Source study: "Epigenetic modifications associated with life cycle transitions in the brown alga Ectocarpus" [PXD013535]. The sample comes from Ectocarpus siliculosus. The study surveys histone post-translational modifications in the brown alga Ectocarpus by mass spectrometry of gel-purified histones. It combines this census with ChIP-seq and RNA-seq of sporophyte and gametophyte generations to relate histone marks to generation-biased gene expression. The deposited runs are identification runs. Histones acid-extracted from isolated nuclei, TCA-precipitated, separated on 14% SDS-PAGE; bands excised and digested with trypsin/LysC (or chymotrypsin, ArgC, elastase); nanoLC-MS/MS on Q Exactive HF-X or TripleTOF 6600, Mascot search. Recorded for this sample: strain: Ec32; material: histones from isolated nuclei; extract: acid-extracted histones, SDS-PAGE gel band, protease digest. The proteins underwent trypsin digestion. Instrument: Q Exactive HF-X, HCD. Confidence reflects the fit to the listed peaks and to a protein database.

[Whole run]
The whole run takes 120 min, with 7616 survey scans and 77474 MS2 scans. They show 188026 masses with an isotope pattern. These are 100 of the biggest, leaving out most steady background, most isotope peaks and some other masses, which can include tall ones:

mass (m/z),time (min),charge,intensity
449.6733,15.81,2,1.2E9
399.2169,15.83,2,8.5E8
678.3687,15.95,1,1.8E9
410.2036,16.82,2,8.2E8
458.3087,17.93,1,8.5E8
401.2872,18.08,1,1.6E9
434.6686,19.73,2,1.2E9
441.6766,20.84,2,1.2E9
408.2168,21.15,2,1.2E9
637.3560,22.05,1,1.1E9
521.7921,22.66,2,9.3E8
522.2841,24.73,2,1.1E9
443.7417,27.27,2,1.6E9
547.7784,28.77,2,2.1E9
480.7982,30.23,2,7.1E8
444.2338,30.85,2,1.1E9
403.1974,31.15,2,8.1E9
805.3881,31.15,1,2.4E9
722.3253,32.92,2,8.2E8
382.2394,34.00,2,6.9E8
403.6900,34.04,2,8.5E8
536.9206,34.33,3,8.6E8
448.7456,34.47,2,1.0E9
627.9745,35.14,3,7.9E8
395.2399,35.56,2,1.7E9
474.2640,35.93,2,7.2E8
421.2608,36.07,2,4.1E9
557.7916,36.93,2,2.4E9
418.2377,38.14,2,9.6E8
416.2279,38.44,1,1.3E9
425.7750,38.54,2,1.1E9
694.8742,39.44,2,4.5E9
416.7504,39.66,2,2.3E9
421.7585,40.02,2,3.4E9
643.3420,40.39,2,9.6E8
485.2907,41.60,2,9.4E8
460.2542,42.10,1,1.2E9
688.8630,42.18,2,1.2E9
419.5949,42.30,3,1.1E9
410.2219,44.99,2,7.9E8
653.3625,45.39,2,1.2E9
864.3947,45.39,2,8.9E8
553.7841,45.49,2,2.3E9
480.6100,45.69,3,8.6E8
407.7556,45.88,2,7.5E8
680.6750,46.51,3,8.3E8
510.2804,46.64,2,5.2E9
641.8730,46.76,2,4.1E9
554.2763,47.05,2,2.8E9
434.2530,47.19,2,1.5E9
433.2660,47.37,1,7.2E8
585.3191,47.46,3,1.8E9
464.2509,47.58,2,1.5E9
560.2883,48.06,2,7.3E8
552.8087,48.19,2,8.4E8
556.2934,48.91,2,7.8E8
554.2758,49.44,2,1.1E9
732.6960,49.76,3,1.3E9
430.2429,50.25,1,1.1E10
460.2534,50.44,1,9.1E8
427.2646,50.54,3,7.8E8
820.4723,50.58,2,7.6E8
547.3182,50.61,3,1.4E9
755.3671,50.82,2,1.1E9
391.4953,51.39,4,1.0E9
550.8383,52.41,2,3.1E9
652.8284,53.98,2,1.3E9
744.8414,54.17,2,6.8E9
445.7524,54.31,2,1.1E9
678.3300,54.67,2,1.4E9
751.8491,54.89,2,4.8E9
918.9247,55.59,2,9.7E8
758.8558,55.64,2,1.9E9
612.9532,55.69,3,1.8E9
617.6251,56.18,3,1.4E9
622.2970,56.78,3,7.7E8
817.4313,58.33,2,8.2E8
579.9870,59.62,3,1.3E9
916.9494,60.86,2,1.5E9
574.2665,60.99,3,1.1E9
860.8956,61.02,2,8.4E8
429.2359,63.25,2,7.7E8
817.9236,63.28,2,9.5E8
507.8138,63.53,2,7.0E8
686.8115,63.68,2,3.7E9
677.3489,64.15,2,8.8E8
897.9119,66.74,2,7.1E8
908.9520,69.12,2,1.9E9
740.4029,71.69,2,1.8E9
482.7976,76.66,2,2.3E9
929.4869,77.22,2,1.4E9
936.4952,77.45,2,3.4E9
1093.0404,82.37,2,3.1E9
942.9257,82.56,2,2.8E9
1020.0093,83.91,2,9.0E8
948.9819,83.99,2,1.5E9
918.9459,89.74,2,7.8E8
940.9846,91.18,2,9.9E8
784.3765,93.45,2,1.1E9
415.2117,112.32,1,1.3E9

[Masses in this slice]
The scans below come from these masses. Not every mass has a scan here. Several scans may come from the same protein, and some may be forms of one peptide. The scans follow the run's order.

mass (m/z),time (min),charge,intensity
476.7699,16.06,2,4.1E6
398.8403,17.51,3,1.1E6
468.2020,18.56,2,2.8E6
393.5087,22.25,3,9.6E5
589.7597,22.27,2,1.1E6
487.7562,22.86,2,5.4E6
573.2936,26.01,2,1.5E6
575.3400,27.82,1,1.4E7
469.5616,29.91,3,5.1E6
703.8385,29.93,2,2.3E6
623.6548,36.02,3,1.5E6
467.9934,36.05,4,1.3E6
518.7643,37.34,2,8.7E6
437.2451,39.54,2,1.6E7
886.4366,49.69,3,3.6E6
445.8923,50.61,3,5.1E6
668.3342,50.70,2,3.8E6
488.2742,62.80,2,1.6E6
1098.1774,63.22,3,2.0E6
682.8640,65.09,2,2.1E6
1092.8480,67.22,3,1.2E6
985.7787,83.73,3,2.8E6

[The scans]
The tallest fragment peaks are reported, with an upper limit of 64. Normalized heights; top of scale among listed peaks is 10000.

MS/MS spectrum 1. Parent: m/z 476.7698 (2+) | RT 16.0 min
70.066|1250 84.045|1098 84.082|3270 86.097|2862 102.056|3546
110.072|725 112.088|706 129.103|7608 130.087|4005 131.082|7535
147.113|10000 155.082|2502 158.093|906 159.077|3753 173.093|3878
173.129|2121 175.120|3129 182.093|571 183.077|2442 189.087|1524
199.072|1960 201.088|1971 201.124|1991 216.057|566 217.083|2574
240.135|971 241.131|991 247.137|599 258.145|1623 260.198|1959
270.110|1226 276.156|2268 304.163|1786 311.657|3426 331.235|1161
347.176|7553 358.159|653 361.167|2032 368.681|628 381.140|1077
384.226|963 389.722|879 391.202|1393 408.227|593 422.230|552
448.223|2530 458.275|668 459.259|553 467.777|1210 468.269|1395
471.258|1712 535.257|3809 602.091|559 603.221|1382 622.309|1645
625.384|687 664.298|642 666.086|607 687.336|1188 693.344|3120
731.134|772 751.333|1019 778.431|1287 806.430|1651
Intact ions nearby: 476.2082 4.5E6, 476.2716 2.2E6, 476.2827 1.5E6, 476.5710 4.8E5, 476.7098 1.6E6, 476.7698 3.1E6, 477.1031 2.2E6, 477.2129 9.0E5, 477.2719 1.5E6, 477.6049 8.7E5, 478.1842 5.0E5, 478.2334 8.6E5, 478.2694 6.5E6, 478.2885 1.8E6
Identified fragments:
147.11  y(1) +K
260.20  y(2) +L
331.24  y(3) +A
422.23  b(3) +RQH
247.14  b(4)^2 +A
622.31  b(5) +E
311.66  b(5)^2
693.34  b(6) +A
347.18  b(6)^2
806.43  b(7) +L
129.10  y(1)-H2O
130.09  y(1)-NH3
778.43  y(7)-H2O
84.05  imm E-H2O
84.08  imm K-NH3
86.10  imm L/I
102.06  imm E
110.07  imm H
112.09  imm R-NH3
Assignment: RQHAEALK
Confidence: 99%
Probably mixed in: EASESGPM(+15.99)K (2+), giving b(2) 201.09, y(3) 391.20, y(4) 448.22, y(5) 535.26, y(6) 664.30, y(7) 751.33

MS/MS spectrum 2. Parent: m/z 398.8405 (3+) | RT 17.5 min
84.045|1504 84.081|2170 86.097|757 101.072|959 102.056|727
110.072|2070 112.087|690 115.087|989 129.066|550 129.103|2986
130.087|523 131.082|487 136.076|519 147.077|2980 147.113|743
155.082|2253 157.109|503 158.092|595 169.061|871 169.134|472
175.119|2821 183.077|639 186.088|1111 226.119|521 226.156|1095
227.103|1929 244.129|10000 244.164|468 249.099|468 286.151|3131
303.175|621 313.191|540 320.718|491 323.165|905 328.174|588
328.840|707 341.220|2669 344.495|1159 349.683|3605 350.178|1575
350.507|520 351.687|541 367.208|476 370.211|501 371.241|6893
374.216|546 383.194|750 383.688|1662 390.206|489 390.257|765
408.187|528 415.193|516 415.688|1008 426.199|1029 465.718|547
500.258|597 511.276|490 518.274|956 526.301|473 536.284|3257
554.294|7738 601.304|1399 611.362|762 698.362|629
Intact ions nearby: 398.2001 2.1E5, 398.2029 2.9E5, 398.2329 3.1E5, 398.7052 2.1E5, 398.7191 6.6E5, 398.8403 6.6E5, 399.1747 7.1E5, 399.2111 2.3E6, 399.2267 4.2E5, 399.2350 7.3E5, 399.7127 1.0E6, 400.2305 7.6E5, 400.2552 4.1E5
Identified fragments: no ion series assigned
Assignment: unidentified

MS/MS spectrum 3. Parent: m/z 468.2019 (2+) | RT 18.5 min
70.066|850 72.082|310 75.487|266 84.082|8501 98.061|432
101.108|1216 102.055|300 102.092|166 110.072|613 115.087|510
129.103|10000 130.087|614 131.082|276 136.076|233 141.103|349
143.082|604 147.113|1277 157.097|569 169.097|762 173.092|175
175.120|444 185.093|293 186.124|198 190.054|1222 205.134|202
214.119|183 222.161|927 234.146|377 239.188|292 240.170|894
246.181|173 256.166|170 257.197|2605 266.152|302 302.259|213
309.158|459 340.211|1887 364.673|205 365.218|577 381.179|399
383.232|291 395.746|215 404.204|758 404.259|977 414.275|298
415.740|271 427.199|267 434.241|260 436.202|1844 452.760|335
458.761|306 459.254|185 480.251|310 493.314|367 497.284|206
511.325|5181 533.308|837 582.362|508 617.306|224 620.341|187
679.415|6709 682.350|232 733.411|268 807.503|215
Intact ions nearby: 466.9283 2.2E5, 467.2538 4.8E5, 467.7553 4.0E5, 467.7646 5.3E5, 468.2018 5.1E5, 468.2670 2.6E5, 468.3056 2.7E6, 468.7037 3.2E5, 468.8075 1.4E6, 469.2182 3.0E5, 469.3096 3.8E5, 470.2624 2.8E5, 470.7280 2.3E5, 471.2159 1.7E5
Identified fragments:
147.11  y(1) +K
234.15  y(2) +S
381.18  y(3) +M(+15.99)
480.25  y(4) +V
617.31  y(5) +H
309.16  y(5)^2
190.05  b(1) +(+42.01)-M(+15.99)
129.10  y(1)-H2O
130.09  y(1)-NH3
682.35  y(6)-CH4SO
364.67  y(6)-H2O^2
436.20  prec-CH4SO^2
72.08  imm V
84.08  imm K-NH3
101.11  imm K
102.06  imm E
110.07  imm H
Assignment: (+42.01)-M(+15.99)EHVM(+15.99)SK
Confidence: 90%

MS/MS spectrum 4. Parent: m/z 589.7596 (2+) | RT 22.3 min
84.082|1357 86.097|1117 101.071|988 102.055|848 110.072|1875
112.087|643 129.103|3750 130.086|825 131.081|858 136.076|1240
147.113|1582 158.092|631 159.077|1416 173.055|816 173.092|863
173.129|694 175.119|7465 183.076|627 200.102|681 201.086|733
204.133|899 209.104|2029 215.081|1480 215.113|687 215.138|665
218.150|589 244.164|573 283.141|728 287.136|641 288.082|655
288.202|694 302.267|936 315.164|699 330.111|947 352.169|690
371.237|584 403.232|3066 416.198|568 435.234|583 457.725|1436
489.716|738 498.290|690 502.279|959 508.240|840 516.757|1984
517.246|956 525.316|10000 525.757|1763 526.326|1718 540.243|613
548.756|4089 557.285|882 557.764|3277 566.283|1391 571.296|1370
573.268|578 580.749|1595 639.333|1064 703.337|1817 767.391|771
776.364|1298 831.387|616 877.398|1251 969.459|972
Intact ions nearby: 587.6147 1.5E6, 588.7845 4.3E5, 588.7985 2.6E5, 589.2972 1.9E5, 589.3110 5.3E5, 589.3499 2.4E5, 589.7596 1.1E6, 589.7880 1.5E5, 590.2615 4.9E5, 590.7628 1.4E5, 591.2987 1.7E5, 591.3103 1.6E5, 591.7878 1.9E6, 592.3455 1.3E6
Identified fragments:
175.12  y(1) +R
288.20  y(2) +I
435.23  y(3) +M(+15.99)
566.28  y(4) +M
703.34  y(5) +H
352.17  y(5)^2
831.39  y(6) +Q
416.20  y(6)^2
489.72  y(7)^2 +M(+15.99)
201.09  b(2) +EA
158.09  y(1)-NH3
371.24  y(3)-CH4SO
502.28  y(4)-CH4SO
639.33  y(5)-CH4SO
767.39  y(6)-CH4SO
183.08  b(2)-H2O
330.11  b(3)-H2O
102.06  a(1)
173.09  a(2)
580.75  prec-H2O^2
86.10  imm L/I
101.07  imm Q
110.07  imm H
112.09  imm R-NH3
Assignment: EAM(+15.99)QHMM(+15.99)IR
Confidence: 85%
Other contenders: EAM(+15.99)QHM(+15.99)MIR - 15%
The fragments leave the site open.

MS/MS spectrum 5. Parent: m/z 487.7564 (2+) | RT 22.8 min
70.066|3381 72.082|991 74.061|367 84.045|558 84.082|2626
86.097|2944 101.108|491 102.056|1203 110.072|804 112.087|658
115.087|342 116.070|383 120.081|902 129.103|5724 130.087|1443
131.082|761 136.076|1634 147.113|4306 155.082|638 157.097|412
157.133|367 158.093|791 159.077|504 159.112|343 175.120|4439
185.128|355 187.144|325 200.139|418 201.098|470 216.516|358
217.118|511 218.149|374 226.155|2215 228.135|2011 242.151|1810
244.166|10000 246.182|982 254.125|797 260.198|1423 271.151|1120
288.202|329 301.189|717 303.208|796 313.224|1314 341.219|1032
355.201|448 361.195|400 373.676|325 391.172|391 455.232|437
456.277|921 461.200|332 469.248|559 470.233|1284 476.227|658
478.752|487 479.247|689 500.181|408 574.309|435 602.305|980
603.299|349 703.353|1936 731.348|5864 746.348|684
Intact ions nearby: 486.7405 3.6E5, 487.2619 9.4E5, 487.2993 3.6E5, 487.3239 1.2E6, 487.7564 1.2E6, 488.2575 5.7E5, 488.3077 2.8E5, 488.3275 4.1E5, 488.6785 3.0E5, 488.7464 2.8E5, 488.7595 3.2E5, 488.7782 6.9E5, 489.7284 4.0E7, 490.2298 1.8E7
Identified fragments:
147.11  y(1) +K
244.17  y(2) +P
271.15  b(2) +NR
455.23  b(4) +PS
602.31  b(5) +F
731.35  b(6) +E
129.10  y(1)-H2O
130.09  y(1)-NH3
226.16  y(2)-H2O
355.20  y(3)-H2O
254.13  b(2)-NH3
574.31  a(5)
703.35  a(6)
478.75  prec-H2O^2
479.25  prec-NH3^2
461.20  internal PSFE
70.07  imm P
84.05  imm E-H2O
84.08  imm K-NH3
101.11  imm K
102.06  imm E
112.09  imm R-NH3
120.08  imm F
Assignment: NRPSFEPK
Confidence: 80%

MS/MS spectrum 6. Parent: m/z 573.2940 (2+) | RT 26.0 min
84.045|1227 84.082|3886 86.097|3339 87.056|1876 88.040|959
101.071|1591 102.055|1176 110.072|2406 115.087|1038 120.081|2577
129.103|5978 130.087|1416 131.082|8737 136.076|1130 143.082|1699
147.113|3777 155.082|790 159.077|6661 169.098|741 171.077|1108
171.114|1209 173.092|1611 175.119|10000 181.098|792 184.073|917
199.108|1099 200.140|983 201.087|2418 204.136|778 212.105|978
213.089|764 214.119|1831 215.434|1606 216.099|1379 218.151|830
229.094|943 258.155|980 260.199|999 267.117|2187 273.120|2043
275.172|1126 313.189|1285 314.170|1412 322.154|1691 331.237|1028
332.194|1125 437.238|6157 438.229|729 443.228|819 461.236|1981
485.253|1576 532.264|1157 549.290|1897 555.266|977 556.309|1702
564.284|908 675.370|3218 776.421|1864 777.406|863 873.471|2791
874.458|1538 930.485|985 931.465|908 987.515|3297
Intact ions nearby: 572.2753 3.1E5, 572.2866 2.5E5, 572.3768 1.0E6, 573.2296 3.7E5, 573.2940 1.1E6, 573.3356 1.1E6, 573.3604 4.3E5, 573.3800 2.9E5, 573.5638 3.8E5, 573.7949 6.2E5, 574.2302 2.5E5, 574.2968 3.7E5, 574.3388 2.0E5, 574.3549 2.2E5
Identified fragments:
147.11  y(1) +K
218.15  y(2) +A
332.19  y(3) +N
461.24  y(4) +E
675.37  y(6) +TI
776.42  y(7) +T
873.47  y(8) +P
437.24  y(8)^2
930.49  y(9) +G
987.52  y(10) +G
159.08  b(2) +SA
216.10  b(3) +G
273.12  b(4) +G
129.10  y(1)-H2O
130.09  y(1)-NH3
200.14  y(2)-H2O
443.23  y(4)-H2O
556.31  y(5)-H2O
485.25  y(10)-H2O^2
131.08  a(2)
564.28  prec-H2O^2
155.08  internal GP
171.11  internal PT-CO
181.10  internal PT-H2O
199.11  internal PT
212.11  internal GGP
84.05  imm E-H2O
84.08  imm K-NH3
86.10  imm L/I
87.06  imm N
102.06  imm E
Assignment: SAGGPTTIENAK
Confidence: 99%

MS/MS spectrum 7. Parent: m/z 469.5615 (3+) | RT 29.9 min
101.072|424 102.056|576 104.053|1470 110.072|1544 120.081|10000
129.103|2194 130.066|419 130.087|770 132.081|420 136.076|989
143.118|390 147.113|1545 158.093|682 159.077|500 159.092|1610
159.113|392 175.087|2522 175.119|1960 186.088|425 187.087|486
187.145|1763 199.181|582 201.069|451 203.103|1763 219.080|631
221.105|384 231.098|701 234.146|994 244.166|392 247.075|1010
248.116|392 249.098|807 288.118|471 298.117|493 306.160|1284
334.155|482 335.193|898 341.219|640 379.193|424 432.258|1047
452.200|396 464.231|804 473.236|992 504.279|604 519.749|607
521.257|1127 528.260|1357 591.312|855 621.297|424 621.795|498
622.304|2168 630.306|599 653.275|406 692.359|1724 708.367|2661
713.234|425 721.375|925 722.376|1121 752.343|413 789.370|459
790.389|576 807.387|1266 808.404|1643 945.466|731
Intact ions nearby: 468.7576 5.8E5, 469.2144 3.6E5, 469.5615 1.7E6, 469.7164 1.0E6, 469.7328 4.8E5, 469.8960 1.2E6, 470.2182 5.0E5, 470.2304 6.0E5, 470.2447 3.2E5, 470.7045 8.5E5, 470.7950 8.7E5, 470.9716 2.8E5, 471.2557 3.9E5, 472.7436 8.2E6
Identified fragments:
147.11  y(1) +K
234.15  y(2) +S
335.19  y(3) +T
464.23  y(4) +E
521.26  y(5) +G
622.30  y(6) +T
721.38  y(7) +V
808.40  y(8) +S
945.47  y(9) +H
473.24  y(9)^2
630.31  y(11)^2 +WQ
334.16  b(2) +FW
129.10  y(1)-H2O
130.09  y(1)-NH3
159.09  y(3)-H2O^2
790.39  y(8)-H2O
528.26  y(10)-H2O^2
621.30  y(11)-H2O^2
621.80  y(11)-NH3^2
306.16  a(2)
159.08  internal TG
203.10  internal ET-CO
231.10  internal ET
288.12  internal TGE
101.07  imm Q
102.06  imm E
110.07  imm H
120.08  imm F
Assignment: FWQHSVTGETSK
Confidence: 99%

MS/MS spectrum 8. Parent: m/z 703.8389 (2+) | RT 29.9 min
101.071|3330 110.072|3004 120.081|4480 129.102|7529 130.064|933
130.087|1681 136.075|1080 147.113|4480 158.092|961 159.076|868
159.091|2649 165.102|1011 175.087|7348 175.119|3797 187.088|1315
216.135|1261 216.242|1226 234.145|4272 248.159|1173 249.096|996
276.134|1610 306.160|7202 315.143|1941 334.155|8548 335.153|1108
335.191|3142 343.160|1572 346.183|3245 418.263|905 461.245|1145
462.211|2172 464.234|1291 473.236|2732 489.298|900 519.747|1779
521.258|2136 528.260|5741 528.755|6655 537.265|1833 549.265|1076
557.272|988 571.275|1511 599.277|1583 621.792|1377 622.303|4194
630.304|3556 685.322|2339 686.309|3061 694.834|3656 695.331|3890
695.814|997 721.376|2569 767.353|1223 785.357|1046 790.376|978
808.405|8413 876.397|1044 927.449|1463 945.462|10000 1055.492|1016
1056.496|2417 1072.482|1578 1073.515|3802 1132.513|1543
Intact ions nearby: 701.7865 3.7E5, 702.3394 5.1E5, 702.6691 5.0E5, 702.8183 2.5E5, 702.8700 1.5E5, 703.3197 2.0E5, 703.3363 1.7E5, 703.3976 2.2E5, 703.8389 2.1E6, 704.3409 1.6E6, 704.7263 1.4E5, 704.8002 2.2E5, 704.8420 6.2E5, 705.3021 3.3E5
Same neutral mass as scan 7, in a different charge state and at about the same time. The peaks in common include scan 7's y(4), y(5), y(6), y(7), y(8), y(9), y(9)^2 and y(11)^2.
Identified fragments:
147.11  y(1) +K
234.15  y(2) +S
335.19  y(3) +T
464.23  y(4) +E
521.26  y(5) +G
622.30  y(6) +T
721.38  y(7) +V
808.41  y(8) +S
945.46  y(9) +H
473.24  y(9)^2
1073.52  y(10) +Q
537.27  y(10)^2
630.30  y(11)^2 +W
334.16  b(2) +FW
462.21  b(3) +Q
599.28  b(4) +H
686.31  b(5) +S
1072.48  b(9)
129.10  y(1)-H2O
130.09  y(1)-NH3
216.14  y(2)-H2O
927.45  y(9)-H2O
1056.50  y(10)-NH3
528.26  y(10)-H2O^2
528.76  y(10)-NH3^2
767.35  b(6)-H2O
306.16  a(2)
571.28  a(4)
694.83  prec-H2O^2
695.33  prec-NH3^2
159.08  internal TG
315.14  internal WQ
101.07  imm Q
110.07  imm H
120.08  imm F
159.09  imm W
Assignment: FWQHSVTGETSK
Confidence: 99%

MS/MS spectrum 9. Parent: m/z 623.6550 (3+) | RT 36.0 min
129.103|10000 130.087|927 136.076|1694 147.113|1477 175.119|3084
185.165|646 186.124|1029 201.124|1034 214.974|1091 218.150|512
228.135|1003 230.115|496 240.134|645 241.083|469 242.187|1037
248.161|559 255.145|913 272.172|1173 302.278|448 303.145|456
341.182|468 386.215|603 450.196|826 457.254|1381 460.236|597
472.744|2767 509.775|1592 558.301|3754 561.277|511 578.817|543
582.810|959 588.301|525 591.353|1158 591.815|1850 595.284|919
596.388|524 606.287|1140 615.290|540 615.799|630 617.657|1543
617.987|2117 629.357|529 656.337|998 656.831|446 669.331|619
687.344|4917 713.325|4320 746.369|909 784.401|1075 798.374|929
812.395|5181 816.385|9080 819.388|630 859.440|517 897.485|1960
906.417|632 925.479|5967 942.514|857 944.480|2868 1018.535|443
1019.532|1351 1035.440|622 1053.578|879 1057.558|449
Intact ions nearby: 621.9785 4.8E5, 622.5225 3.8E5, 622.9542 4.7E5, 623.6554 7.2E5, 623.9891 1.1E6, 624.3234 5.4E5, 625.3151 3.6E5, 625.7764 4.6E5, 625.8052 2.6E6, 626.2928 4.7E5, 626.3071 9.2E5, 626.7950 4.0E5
Identified fragments:
175.12  y(1) +R
272.17  y(2) +P
386.22  y(3) +N
457.25  y(4) +A
558.30  y(5) +T
687.34  y(6) +E
816.39  y(7) +E
944.48  y(8) +K
472.74  y(8)^2
1057.56  y(9) +L
578.82  y(10)^2 +V
713.33  b(5)
812.40  b(6) +V
925.48  b(7) +L
1053.58  b(8) +K
591.82  b(9)^2 +E
656.34  b(10)^2 +E
255.15  y(2)-NH3
669.33  y(6)-H2O
798.37  y(7)-H2O
303.15  b(2)-NH3
582.81  b(9)-H2O^2
784.40  a(6)
897.49  a(7)
617.66  prec-H2O^3
617.99  prec-NH3^3
242.19  internal LK
136.08  imm Y
Assignment: YRTYEVLKEETANPR
Confidence: 99%

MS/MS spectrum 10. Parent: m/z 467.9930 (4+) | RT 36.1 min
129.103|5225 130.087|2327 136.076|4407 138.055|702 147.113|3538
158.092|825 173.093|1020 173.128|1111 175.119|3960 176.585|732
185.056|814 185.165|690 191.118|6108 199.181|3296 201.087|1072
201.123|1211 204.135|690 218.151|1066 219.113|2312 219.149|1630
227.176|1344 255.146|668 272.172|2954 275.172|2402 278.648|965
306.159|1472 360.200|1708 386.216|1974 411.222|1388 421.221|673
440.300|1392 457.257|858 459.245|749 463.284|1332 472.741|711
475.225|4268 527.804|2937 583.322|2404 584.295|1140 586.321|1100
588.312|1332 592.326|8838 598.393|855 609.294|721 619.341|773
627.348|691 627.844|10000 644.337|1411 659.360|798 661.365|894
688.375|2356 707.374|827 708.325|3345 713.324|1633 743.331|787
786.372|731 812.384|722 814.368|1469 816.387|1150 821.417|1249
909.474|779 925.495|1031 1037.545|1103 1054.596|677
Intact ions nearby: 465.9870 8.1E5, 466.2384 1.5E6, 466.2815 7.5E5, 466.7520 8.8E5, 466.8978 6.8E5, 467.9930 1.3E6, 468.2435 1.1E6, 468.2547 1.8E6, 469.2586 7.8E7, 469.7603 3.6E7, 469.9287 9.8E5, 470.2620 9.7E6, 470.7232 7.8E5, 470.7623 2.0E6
Same neutral mass as scan 9, at another charge and at about the same time. The peaks in common include that scan's b(6), b(7), y(1), y(2), y(3), y(4), y(7) and y(8)^2.
Identified fragments:
175.12  y(1) +R
272.17  y(2) +P
386.22  y(3) +N
457.26  y(4) +A
816.39  y(7) +EET
472.74  y(8)^2 +K
421.22  b(3) +YRT
713.32  b(5) +YE
812.38  b(6) +V
925.50  b(7) +L
158.09  y(1)-NH3
255.15  y(2)-NH3
136.08  imm Y
Assignment: YRTYEVLKEETANPR
Confidence: 99%

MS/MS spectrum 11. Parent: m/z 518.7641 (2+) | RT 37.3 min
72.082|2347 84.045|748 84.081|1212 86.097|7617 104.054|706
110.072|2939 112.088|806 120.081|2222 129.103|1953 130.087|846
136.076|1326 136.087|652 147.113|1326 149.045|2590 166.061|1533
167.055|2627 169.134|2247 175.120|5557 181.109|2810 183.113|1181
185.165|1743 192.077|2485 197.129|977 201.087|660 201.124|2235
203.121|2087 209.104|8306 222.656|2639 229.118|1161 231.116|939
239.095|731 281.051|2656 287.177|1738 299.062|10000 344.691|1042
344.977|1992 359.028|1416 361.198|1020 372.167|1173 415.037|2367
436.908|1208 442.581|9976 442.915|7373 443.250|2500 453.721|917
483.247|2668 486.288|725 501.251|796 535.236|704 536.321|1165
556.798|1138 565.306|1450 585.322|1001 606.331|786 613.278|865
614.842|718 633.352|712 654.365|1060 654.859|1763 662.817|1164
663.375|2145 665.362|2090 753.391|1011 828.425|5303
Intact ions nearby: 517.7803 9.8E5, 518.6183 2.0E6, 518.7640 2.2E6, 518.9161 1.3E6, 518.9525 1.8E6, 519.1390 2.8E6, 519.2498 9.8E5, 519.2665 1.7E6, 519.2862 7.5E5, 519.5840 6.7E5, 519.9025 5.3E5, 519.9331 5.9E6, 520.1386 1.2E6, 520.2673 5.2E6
Identified fragments:
175.12  y(1) +R
536.32  y(4) +LFT
665.36  y(5) +E
828.43  y(6) +Y
483.25  y(7)^2 +H
209.10  b(2) +AH
372.17  b(3) +Y
181.11  a(2)
84.05  imm E-H2O
86.10  imm L/I
110.07  imm H
112.09  imm R-NH3
120.08  imm F
136.08  imm Y
Assignment: AHYELFTR
Confidence: 99%

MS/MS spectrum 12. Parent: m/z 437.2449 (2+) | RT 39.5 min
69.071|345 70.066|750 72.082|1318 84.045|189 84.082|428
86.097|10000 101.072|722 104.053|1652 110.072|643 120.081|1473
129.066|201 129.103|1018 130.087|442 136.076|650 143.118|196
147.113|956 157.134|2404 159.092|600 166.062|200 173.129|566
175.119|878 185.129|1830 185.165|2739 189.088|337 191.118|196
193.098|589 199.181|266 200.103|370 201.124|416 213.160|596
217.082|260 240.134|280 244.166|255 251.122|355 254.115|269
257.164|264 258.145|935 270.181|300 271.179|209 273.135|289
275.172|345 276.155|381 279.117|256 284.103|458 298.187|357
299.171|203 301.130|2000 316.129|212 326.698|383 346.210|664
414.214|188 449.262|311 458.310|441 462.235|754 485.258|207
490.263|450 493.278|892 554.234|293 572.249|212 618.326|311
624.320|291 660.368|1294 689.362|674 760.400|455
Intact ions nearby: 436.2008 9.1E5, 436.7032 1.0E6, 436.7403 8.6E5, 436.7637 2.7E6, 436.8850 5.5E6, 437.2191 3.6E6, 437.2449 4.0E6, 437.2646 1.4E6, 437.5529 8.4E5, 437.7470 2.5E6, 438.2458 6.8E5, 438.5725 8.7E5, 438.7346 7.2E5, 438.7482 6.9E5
Identified fragments:
147.11  y(1) +K
276.16  y(2) +E
462.24  y(3) +W
618.33  y(5) +GV
689.36  y(6) +A
760.40  y(7) +A
185.13  b(2) +IA
129.10  y(1)-H2O
130.09  y(1)-NH3
258.15  y(2)-H2O
157.13  a(2)
101.07  internal AG-CO
129.07  internal AG
200.10  internal AAG
299.17  internal AAGV
316.13  internal WE
414.21  internal AGVW
72.08  imm V
84.05  imm E-H2O
84.08  imm K-NH3
86.10  imm L/I
159.09  imm W
Assignment: IAAGVWEK
Confidence: 99%
Probably mixed in: YHPSSIMFAQK (3+), giving y(2) 275.17, b(2) 301.13, y(3) 346.21, y(4) 493.28, b(5) 572.25, y(5) 624.32

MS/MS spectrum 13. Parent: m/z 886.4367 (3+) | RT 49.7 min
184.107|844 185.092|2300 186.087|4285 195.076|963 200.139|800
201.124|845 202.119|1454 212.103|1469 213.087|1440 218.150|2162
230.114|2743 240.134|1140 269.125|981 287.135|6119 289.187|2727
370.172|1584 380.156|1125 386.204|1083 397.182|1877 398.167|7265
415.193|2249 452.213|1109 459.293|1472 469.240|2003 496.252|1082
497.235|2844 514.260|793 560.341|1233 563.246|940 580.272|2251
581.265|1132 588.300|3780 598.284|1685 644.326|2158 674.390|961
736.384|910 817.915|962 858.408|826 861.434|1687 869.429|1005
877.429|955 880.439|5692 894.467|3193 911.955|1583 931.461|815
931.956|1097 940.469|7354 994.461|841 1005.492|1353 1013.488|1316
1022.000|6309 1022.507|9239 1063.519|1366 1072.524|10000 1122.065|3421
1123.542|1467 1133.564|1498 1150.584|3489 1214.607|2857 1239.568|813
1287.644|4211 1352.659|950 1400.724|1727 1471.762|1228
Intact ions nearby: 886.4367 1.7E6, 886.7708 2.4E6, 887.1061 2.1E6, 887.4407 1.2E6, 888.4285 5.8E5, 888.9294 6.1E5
Identified fragments:
218.15  y(2) +AK
289.19  y(3) +A
459.29  y(5) +GL
560.34  y(6) +T
674.39  y(7) +N
894.47  y(9) +GY
1150.58  y(11) +QQ
1287.64  y(12) +H
644.33  y(12)^2
1400.72  y(13) +L
1471.76  y(14) +A
736.38  y(14)^2
817.92  y(15)^2 +Y
861.43  y(16)^2 +S
911.96  y(17)^2 +T
940.47  y(18)^2 +G
1022.00  y(19)^2 +Y
1072.52  y(20)^2 +T
1122.07  y(21)^2 +V
1214.61  y(23)^2 +GQ
230.11  b(2) +QT
287.14  b(3) +G
415.19  b(4) +Q
514.26  b(5) +V
200.14  y(2)-H2O
201.12  y(2)-NH3
1005.49  y(10)-NH3
1133.56  y(11)-NH3
931.46  y(18)-H2O^2
931.96  y(18)-NH3^2
1013.49  y(19)-NH3^2
1063.52  y(20)-H2O^2
212.10  b(2)-H2O
213.09  b(2)-NH3
269.13  b(3)-H2O
397.18  b(4)-H2O
398.17  b(4)-NH3
496.25  b(5)-H2O
497.24  b(5)-NH3
598.28  b(6)-NH3
1239.57  b(12)-H2O
1352.66  b(13)-H2O
202.12  a(2)
880.44  prec-H2O^3
186.09  internal GQ
386.20  internal TGQV
1022.51  y(19)^2+i
Assignment: QTGQVTYGTSYALHQQGYNTGLAAK
Confidence: 99%

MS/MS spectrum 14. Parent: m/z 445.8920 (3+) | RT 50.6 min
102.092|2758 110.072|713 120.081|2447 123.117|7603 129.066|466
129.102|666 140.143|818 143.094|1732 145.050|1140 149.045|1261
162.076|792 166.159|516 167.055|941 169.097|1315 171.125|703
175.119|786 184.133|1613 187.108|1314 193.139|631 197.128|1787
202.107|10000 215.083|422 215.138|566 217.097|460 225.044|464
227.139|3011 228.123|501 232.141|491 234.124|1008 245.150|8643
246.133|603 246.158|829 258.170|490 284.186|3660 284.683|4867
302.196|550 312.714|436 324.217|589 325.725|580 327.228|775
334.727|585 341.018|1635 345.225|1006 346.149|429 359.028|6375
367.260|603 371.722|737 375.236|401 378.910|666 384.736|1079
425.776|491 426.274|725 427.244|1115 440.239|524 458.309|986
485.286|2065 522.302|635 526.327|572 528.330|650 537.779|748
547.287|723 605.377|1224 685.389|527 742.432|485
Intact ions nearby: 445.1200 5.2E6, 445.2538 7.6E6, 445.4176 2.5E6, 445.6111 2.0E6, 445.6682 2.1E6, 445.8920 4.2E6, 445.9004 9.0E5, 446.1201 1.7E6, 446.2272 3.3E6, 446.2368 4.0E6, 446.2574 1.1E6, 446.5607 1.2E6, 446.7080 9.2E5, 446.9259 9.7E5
Identified fragments:
175.12  y(1) +R
232.14  y(2) +G
345.23  y(3) +I
458.31  y(4) +I
605.38  y(5) +F
742.43  y(6) +H
371.72  y(6)^2
537.78  y(9)^2 +GC(+71.04)T
234.12  a(2)
110.07  imm H
120.08  imm F
Assignment: NFGC(+71.04)THFIIGR
Confidence: 40%

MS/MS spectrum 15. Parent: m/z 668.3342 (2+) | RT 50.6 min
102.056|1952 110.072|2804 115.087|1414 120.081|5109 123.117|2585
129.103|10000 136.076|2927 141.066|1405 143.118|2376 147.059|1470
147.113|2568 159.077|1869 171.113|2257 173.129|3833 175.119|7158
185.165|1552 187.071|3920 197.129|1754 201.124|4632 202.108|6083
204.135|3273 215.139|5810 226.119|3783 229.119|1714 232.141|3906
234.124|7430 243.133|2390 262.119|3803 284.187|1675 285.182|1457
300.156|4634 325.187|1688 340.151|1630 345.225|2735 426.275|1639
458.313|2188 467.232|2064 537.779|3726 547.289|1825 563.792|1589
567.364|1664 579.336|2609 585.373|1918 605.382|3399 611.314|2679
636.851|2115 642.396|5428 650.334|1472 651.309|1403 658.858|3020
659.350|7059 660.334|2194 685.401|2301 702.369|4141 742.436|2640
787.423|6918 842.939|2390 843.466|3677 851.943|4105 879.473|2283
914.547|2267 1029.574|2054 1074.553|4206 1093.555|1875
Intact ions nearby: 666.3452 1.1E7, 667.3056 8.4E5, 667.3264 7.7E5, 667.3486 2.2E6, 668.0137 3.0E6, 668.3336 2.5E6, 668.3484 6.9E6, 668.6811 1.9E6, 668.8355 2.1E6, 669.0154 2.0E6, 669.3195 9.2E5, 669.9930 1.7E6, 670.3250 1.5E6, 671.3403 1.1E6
Identified fragments:
175.12  y(1) +R
232.14  y(2) +G
345.23  y(3) +I
458.31  y(4) +I
605.38  y(5) +F
742.44  y(6) +H
1074.55  y(9) +GC(+71.04)T
537.78  y(9)^2
611.31  y(10)^2 +F
262.12  b(2) +NF
234.12  a(2)
110.07  imm H
120.08  imm F
Assignment: NFGC(+71.04)THFIIGR
Confidence: 70%

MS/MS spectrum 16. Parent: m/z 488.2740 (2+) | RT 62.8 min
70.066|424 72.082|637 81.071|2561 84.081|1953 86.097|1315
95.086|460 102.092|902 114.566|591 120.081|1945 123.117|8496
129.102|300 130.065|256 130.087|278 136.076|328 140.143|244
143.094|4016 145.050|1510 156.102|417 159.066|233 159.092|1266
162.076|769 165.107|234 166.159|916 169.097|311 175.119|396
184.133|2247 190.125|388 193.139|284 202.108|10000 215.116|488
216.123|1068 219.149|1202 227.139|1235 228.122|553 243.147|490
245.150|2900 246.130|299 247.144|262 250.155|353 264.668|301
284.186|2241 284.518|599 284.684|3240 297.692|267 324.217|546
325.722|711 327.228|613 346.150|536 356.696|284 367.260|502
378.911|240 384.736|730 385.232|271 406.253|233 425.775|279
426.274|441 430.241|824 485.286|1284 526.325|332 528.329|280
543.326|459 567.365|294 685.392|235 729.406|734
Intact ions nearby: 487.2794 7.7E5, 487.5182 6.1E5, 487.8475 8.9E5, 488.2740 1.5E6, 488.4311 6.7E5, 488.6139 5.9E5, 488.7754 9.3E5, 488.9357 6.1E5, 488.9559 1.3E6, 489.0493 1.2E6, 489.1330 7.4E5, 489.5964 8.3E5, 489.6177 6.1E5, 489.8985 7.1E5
Identified fragments:
175.12  y(1) +R
430.24  y(4) +GPT
543.33  y(5) +L
729.41  y(6) +W
247.14  b(2) +FV
356.70  y(6)-NH3^2
219.15  a(2)
70.07  imm P
72.08  imm V
86.10  imm L/I
120.08  imm F
159.09  imm W
Assignment: FVWLGPTR
Confidence: 90%

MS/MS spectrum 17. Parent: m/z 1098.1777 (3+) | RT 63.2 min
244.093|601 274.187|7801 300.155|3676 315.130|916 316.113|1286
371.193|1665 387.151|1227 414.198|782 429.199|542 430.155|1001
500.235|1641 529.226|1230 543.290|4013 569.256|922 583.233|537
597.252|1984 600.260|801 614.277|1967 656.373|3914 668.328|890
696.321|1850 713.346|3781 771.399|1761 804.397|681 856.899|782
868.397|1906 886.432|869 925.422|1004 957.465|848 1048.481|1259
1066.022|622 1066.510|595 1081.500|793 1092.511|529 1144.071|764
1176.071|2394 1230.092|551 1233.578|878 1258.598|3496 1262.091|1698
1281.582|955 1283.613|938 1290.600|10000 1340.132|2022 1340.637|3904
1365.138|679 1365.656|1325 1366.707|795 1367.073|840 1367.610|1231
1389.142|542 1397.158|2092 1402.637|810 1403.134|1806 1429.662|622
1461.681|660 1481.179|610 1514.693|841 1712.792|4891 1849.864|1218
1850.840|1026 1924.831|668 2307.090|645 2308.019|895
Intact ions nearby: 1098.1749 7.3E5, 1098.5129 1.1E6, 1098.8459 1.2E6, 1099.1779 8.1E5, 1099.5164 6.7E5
Identified fragments:
274.19  y(2) +VR
543.29  y(5) +PGD
656.37  y(6) +I
771.40  y(7) +D
886.43  y(8) +D
957.47  y(9) +A
1283.61  y(12) +PTQ
1340.64  y(13) +G
1514.69  y(14) +C(+71.04)
1712.79  y(16) +PT
856.90  y(16)^2
1849.86  y(17) +H
925.42  y(17)^2
1048.48  y(19)^2 +M(+15.99)V
1176.07  y(22)^2 +GVV
1233.58  y(23)^2 +D
1262.09  y(24)^2 +G
1290.60  y(25)^2 +G
1340.13  y(26)^2 +V
1397.16  y(27)^2 +N
1461.68  y(28)^2 +E
300.16  b(3) +ALD
371.19  b(4) +A
500.24  b(5) +E
614.28  b(6) +N
713.35  b(7) +V
1230.09  y(24)-CH4SO^2
1258.60  y(25)-CH4SO^2
1281.58  y(25)-H2O^2
597.25  b(6)-NH3
696.32  b(7)-NH3
1092.51  prec-NH3^3
244.09  internal EN
315.13  internal AEN
316.11  internal DAE
414.20  internal AENV
429.20  internal LDAE
430.16  internal DAEN
Assignment: ALDAENVGGDGVVM(+15.99)VHPTC(+71.04)GPTQADDIPGDVR
Confidence: 90%

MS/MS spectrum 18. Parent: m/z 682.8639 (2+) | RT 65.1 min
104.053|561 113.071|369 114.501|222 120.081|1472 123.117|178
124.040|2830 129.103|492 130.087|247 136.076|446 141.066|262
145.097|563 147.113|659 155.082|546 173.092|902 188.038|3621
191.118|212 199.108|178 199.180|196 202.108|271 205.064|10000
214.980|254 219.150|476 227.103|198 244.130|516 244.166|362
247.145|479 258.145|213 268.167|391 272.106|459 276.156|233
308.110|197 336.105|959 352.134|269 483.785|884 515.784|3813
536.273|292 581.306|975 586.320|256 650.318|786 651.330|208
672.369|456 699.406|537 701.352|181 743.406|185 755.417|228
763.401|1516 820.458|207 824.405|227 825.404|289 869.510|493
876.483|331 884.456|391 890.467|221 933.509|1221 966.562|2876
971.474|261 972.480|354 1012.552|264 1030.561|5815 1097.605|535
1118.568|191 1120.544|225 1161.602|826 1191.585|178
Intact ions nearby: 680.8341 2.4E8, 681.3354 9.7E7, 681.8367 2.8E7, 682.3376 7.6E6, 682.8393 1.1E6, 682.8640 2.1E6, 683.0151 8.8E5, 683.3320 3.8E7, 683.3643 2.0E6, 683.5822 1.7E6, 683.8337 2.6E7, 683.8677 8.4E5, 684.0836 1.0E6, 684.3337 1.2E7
Identified fragments:
147.11  y(1) +K
672.37  y(8)
743.41  y(9) +A
890.47  y(10) +F
247.15  b(2) +FV
1161.60  b(12)
129.10  y(1)-H2O
130.09  y(1)-NH3
219.15  a(2)
120.08  imm F
Assignment: FVVEFAPAAAASGK
Confidence: 90%
Probably mixed in: GM(+15.99)MPGILNM(+15.99)LEK (2+), giving b(2) 205.06, y(2) 276.16, b(3) 336.11, y(4) 536.27, y(5) 650.32, y(6) 763.40, y(7) 876.48, y(8) 933.51, y(9) 1030.56

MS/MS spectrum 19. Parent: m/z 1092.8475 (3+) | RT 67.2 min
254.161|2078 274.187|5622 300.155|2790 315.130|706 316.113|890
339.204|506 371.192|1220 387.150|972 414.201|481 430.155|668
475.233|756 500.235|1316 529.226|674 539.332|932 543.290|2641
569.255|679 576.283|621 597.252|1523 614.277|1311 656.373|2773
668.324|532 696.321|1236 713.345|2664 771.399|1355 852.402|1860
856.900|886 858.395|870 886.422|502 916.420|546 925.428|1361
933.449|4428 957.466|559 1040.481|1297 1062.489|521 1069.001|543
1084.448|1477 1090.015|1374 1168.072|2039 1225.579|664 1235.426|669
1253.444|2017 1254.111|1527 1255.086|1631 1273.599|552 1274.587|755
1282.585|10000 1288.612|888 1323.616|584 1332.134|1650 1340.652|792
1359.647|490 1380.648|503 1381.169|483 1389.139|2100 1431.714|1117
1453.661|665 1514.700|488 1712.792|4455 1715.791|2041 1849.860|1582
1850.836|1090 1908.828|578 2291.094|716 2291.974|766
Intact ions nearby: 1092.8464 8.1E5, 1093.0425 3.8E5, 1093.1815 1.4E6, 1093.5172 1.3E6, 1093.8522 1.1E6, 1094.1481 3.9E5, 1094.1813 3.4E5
Relative to scan 17, the neutral mass is about 15.99 Da lighter. The peaks in common include scan 17's y(8), y(9), y(13), y(14), y(16), y(16)^2, y(17) and y(17)^2. Shifted by that mass, divided by the ion's charge: that scan's y(19)^2 to 1040.48, y(22)^2 to 1168.07, y(23)^2 to 1225.58, y(25)^2 to 1282.59, y(26)^2 to 1332.13.
Identified fragments:
274.19  y(2) +VR
543.29  y(5) +PGD
656.37  y(6) +I
771.40  y(7) +D
886.42  y(8) +D
957.47  y(9) +A
1340.65  y(13)
1514.70  y(14) +C(+71.04)
1712.79  y(16) +PT
856.90  y(16)^2
1849.86  y(17) +H
925.43  y(17)^2
1040.48  y(19)^2 +MV
1090.02  y(20)^2 +V
1168.07  y(22)^2 +GV
1225.58  y(23)^2 +D
1282.59  y(25)^2 +GG
1332.13  y(26)^2 +V
1389.14  y(27)^2 +N
1453.66  y(28)^2 +E
300.16  b(3) +ALD
371.19  b(4) +A
500.24  b(5) +E
614.28  b(6) +N
713.35  b(7) +V
1323.62  y(13)-NH3
916.42  y(17)-H2O^2
1273.60  y(25)-H2O^2
1380.65  y(27)-NH3^2
597.25  b(6)-NH3
696.32  b(7)-NH3
315.13  internal AEN
316.11  internal DAE
414.20  internal AENV
430.16  internal DAEN
Assignment: ALDAENVGGDGVVMVHPTC(+71.04)GPTQADDIPGDVR
Confidence: 90%

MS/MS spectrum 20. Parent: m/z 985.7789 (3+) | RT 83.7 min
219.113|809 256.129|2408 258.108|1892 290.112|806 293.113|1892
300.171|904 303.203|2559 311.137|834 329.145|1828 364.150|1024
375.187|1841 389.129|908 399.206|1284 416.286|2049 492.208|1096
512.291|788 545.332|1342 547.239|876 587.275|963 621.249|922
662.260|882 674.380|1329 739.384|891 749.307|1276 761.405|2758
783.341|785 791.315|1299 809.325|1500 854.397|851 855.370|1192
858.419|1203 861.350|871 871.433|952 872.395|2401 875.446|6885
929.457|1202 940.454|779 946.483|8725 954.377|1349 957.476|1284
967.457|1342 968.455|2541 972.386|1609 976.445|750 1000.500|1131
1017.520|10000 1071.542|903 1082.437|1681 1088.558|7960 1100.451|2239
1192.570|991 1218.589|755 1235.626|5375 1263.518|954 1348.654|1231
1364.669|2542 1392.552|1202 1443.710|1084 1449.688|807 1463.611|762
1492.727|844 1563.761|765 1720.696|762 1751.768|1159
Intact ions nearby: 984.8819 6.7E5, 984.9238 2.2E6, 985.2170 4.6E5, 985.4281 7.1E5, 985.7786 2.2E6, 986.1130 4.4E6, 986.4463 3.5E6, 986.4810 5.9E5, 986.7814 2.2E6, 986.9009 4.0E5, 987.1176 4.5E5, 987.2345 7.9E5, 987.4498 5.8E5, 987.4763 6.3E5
Identified fragments:
303.20  y(3) +GVK
416.29  y(4) +L
545.33  y(5) +E
761.41  y(7) +SE
875.45  y(8) +N
946.48  y(9) +A
1017.52  y(10) +A
1088.56  y(11) +A
1235.63  y(12) +F
1364.67  y(13) +E
1492.73  y(14) +Q
1563.76  y(15) +A
375.19  b(4)
547.24  b(6) +GD
662.26  b(7) +D
809.33  b(8) +F
972.39  b(9) +Y
1100.45  b(11) +GA
1263.52  b(12) +Y
1392.55  b(13) +E
1720.70  b(16) +AQE
858.42  y(8)-NH3
929.46  y(9)-NH3
1000.50  y(10)-NH3
1218.59  y(12)-NH3
256.13  b(3)-H2O
791.32  b(8)-H2O
954.38  b(9)-H2O
1082.44  b(11)-H2O
219.11  internal FA
258.11  internal QE
293.11  internal YE
311.14  internal FY
329.15  internal EAQ
364.15  internal AYE
389.13  internal TGDD
492.21  internal YEAQ
Assignment: SSVTGDDFYGAYEAQEFAAANSEELGVK
Confidence: 99%

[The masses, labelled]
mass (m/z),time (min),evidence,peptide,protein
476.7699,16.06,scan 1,RQHAEALK,WW domain-containing protein (D8LLF5)
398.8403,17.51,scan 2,no label,-
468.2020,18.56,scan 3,(+42.01)-M(+15.99)EHVM(+15.99)SK,WW domain-containing protein (D8LLF5)
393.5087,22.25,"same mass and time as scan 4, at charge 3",EAM(+15.99)QHMM(+15.99)IR (site uncertain),ATS
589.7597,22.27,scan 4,EAM(+15.99)QHMM(+15.99)IR (site uncertain),ATS
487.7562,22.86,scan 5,NRPSFEPK (uncertain),"WW domain-containing protein (D8LLF5), if the peptide is right"
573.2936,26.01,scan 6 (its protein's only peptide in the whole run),SAGGPTTIENAK,T-complex protein 1 subunit delta (D7FKS7) (rests on one peptide)
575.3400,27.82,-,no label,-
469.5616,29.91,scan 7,FWQHSVTGETSK,WW domain-containing protein (D8LLF5)
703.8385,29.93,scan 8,FWQHSVTGETSK,WW domain-containing protein (D8LLF5)
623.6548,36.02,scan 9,YRTYEVLKEETANPR,ATS
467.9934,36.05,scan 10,YRTYEVLKEETANPR,ATS
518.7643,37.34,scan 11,AHYELFTR,ATS
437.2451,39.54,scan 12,IAAGVWEK,WW domain-containing protein (D8LLF5)
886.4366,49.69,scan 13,QTGQVTYGTSYALHQQGYNTGLAAK,WW domain-containing protein (D8LLF5)
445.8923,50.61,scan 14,NFGC(+71.04)THFIIGR (only a guess),"ATS, if the peptide is right"
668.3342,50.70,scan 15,NFGC(+71.04)THFIIGR (uncertain),"ATS, if the peptide is right"
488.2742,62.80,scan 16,FVWLGPTR,Uncharacterized protein (D7FQP4)
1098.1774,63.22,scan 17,ALDAENVGGDGVVM(+15.99)VHPTC(+71.04)GPTQADDIPGDVR,ATS
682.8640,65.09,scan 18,FVVEFAPAAAASGK,Uncharacterized protein (D7FQP4)
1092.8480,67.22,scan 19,ALDAENVGGDGVVMVHPTC(+71.04)GPTQADDIPGDVR,ATS
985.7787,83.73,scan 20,SSVTGDDFYGAYEAQEFAAANSEELGVK,ATS

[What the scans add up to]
- Scans 1, 3, 7, 8, 12 and 13: 5 peptides of WW domain-containing protein (Esi_0036_0141, D8LLF5). These scans cover residues 1-7, 64-88, 182-189, 209-216 and 225-236 of its 241 residues. Scan 5 may belong here too.
- Scans 4, 9, 10, 11, 17, 19 and 20: 5 peptides of sulfate adenylyltransferase (ATS, D8LRL3). These scans cover residues 261-315, 332-340 and 359-386 of its 449 residues. Scans 14 and 15 may belong here too.
- Scans 16 and 18: 2 peptides of Uncharacterized protein (Esi_0205_0059, D7FQP4). These scans cover residues 1330-1337 and 1370-1383 of its 1463 residues.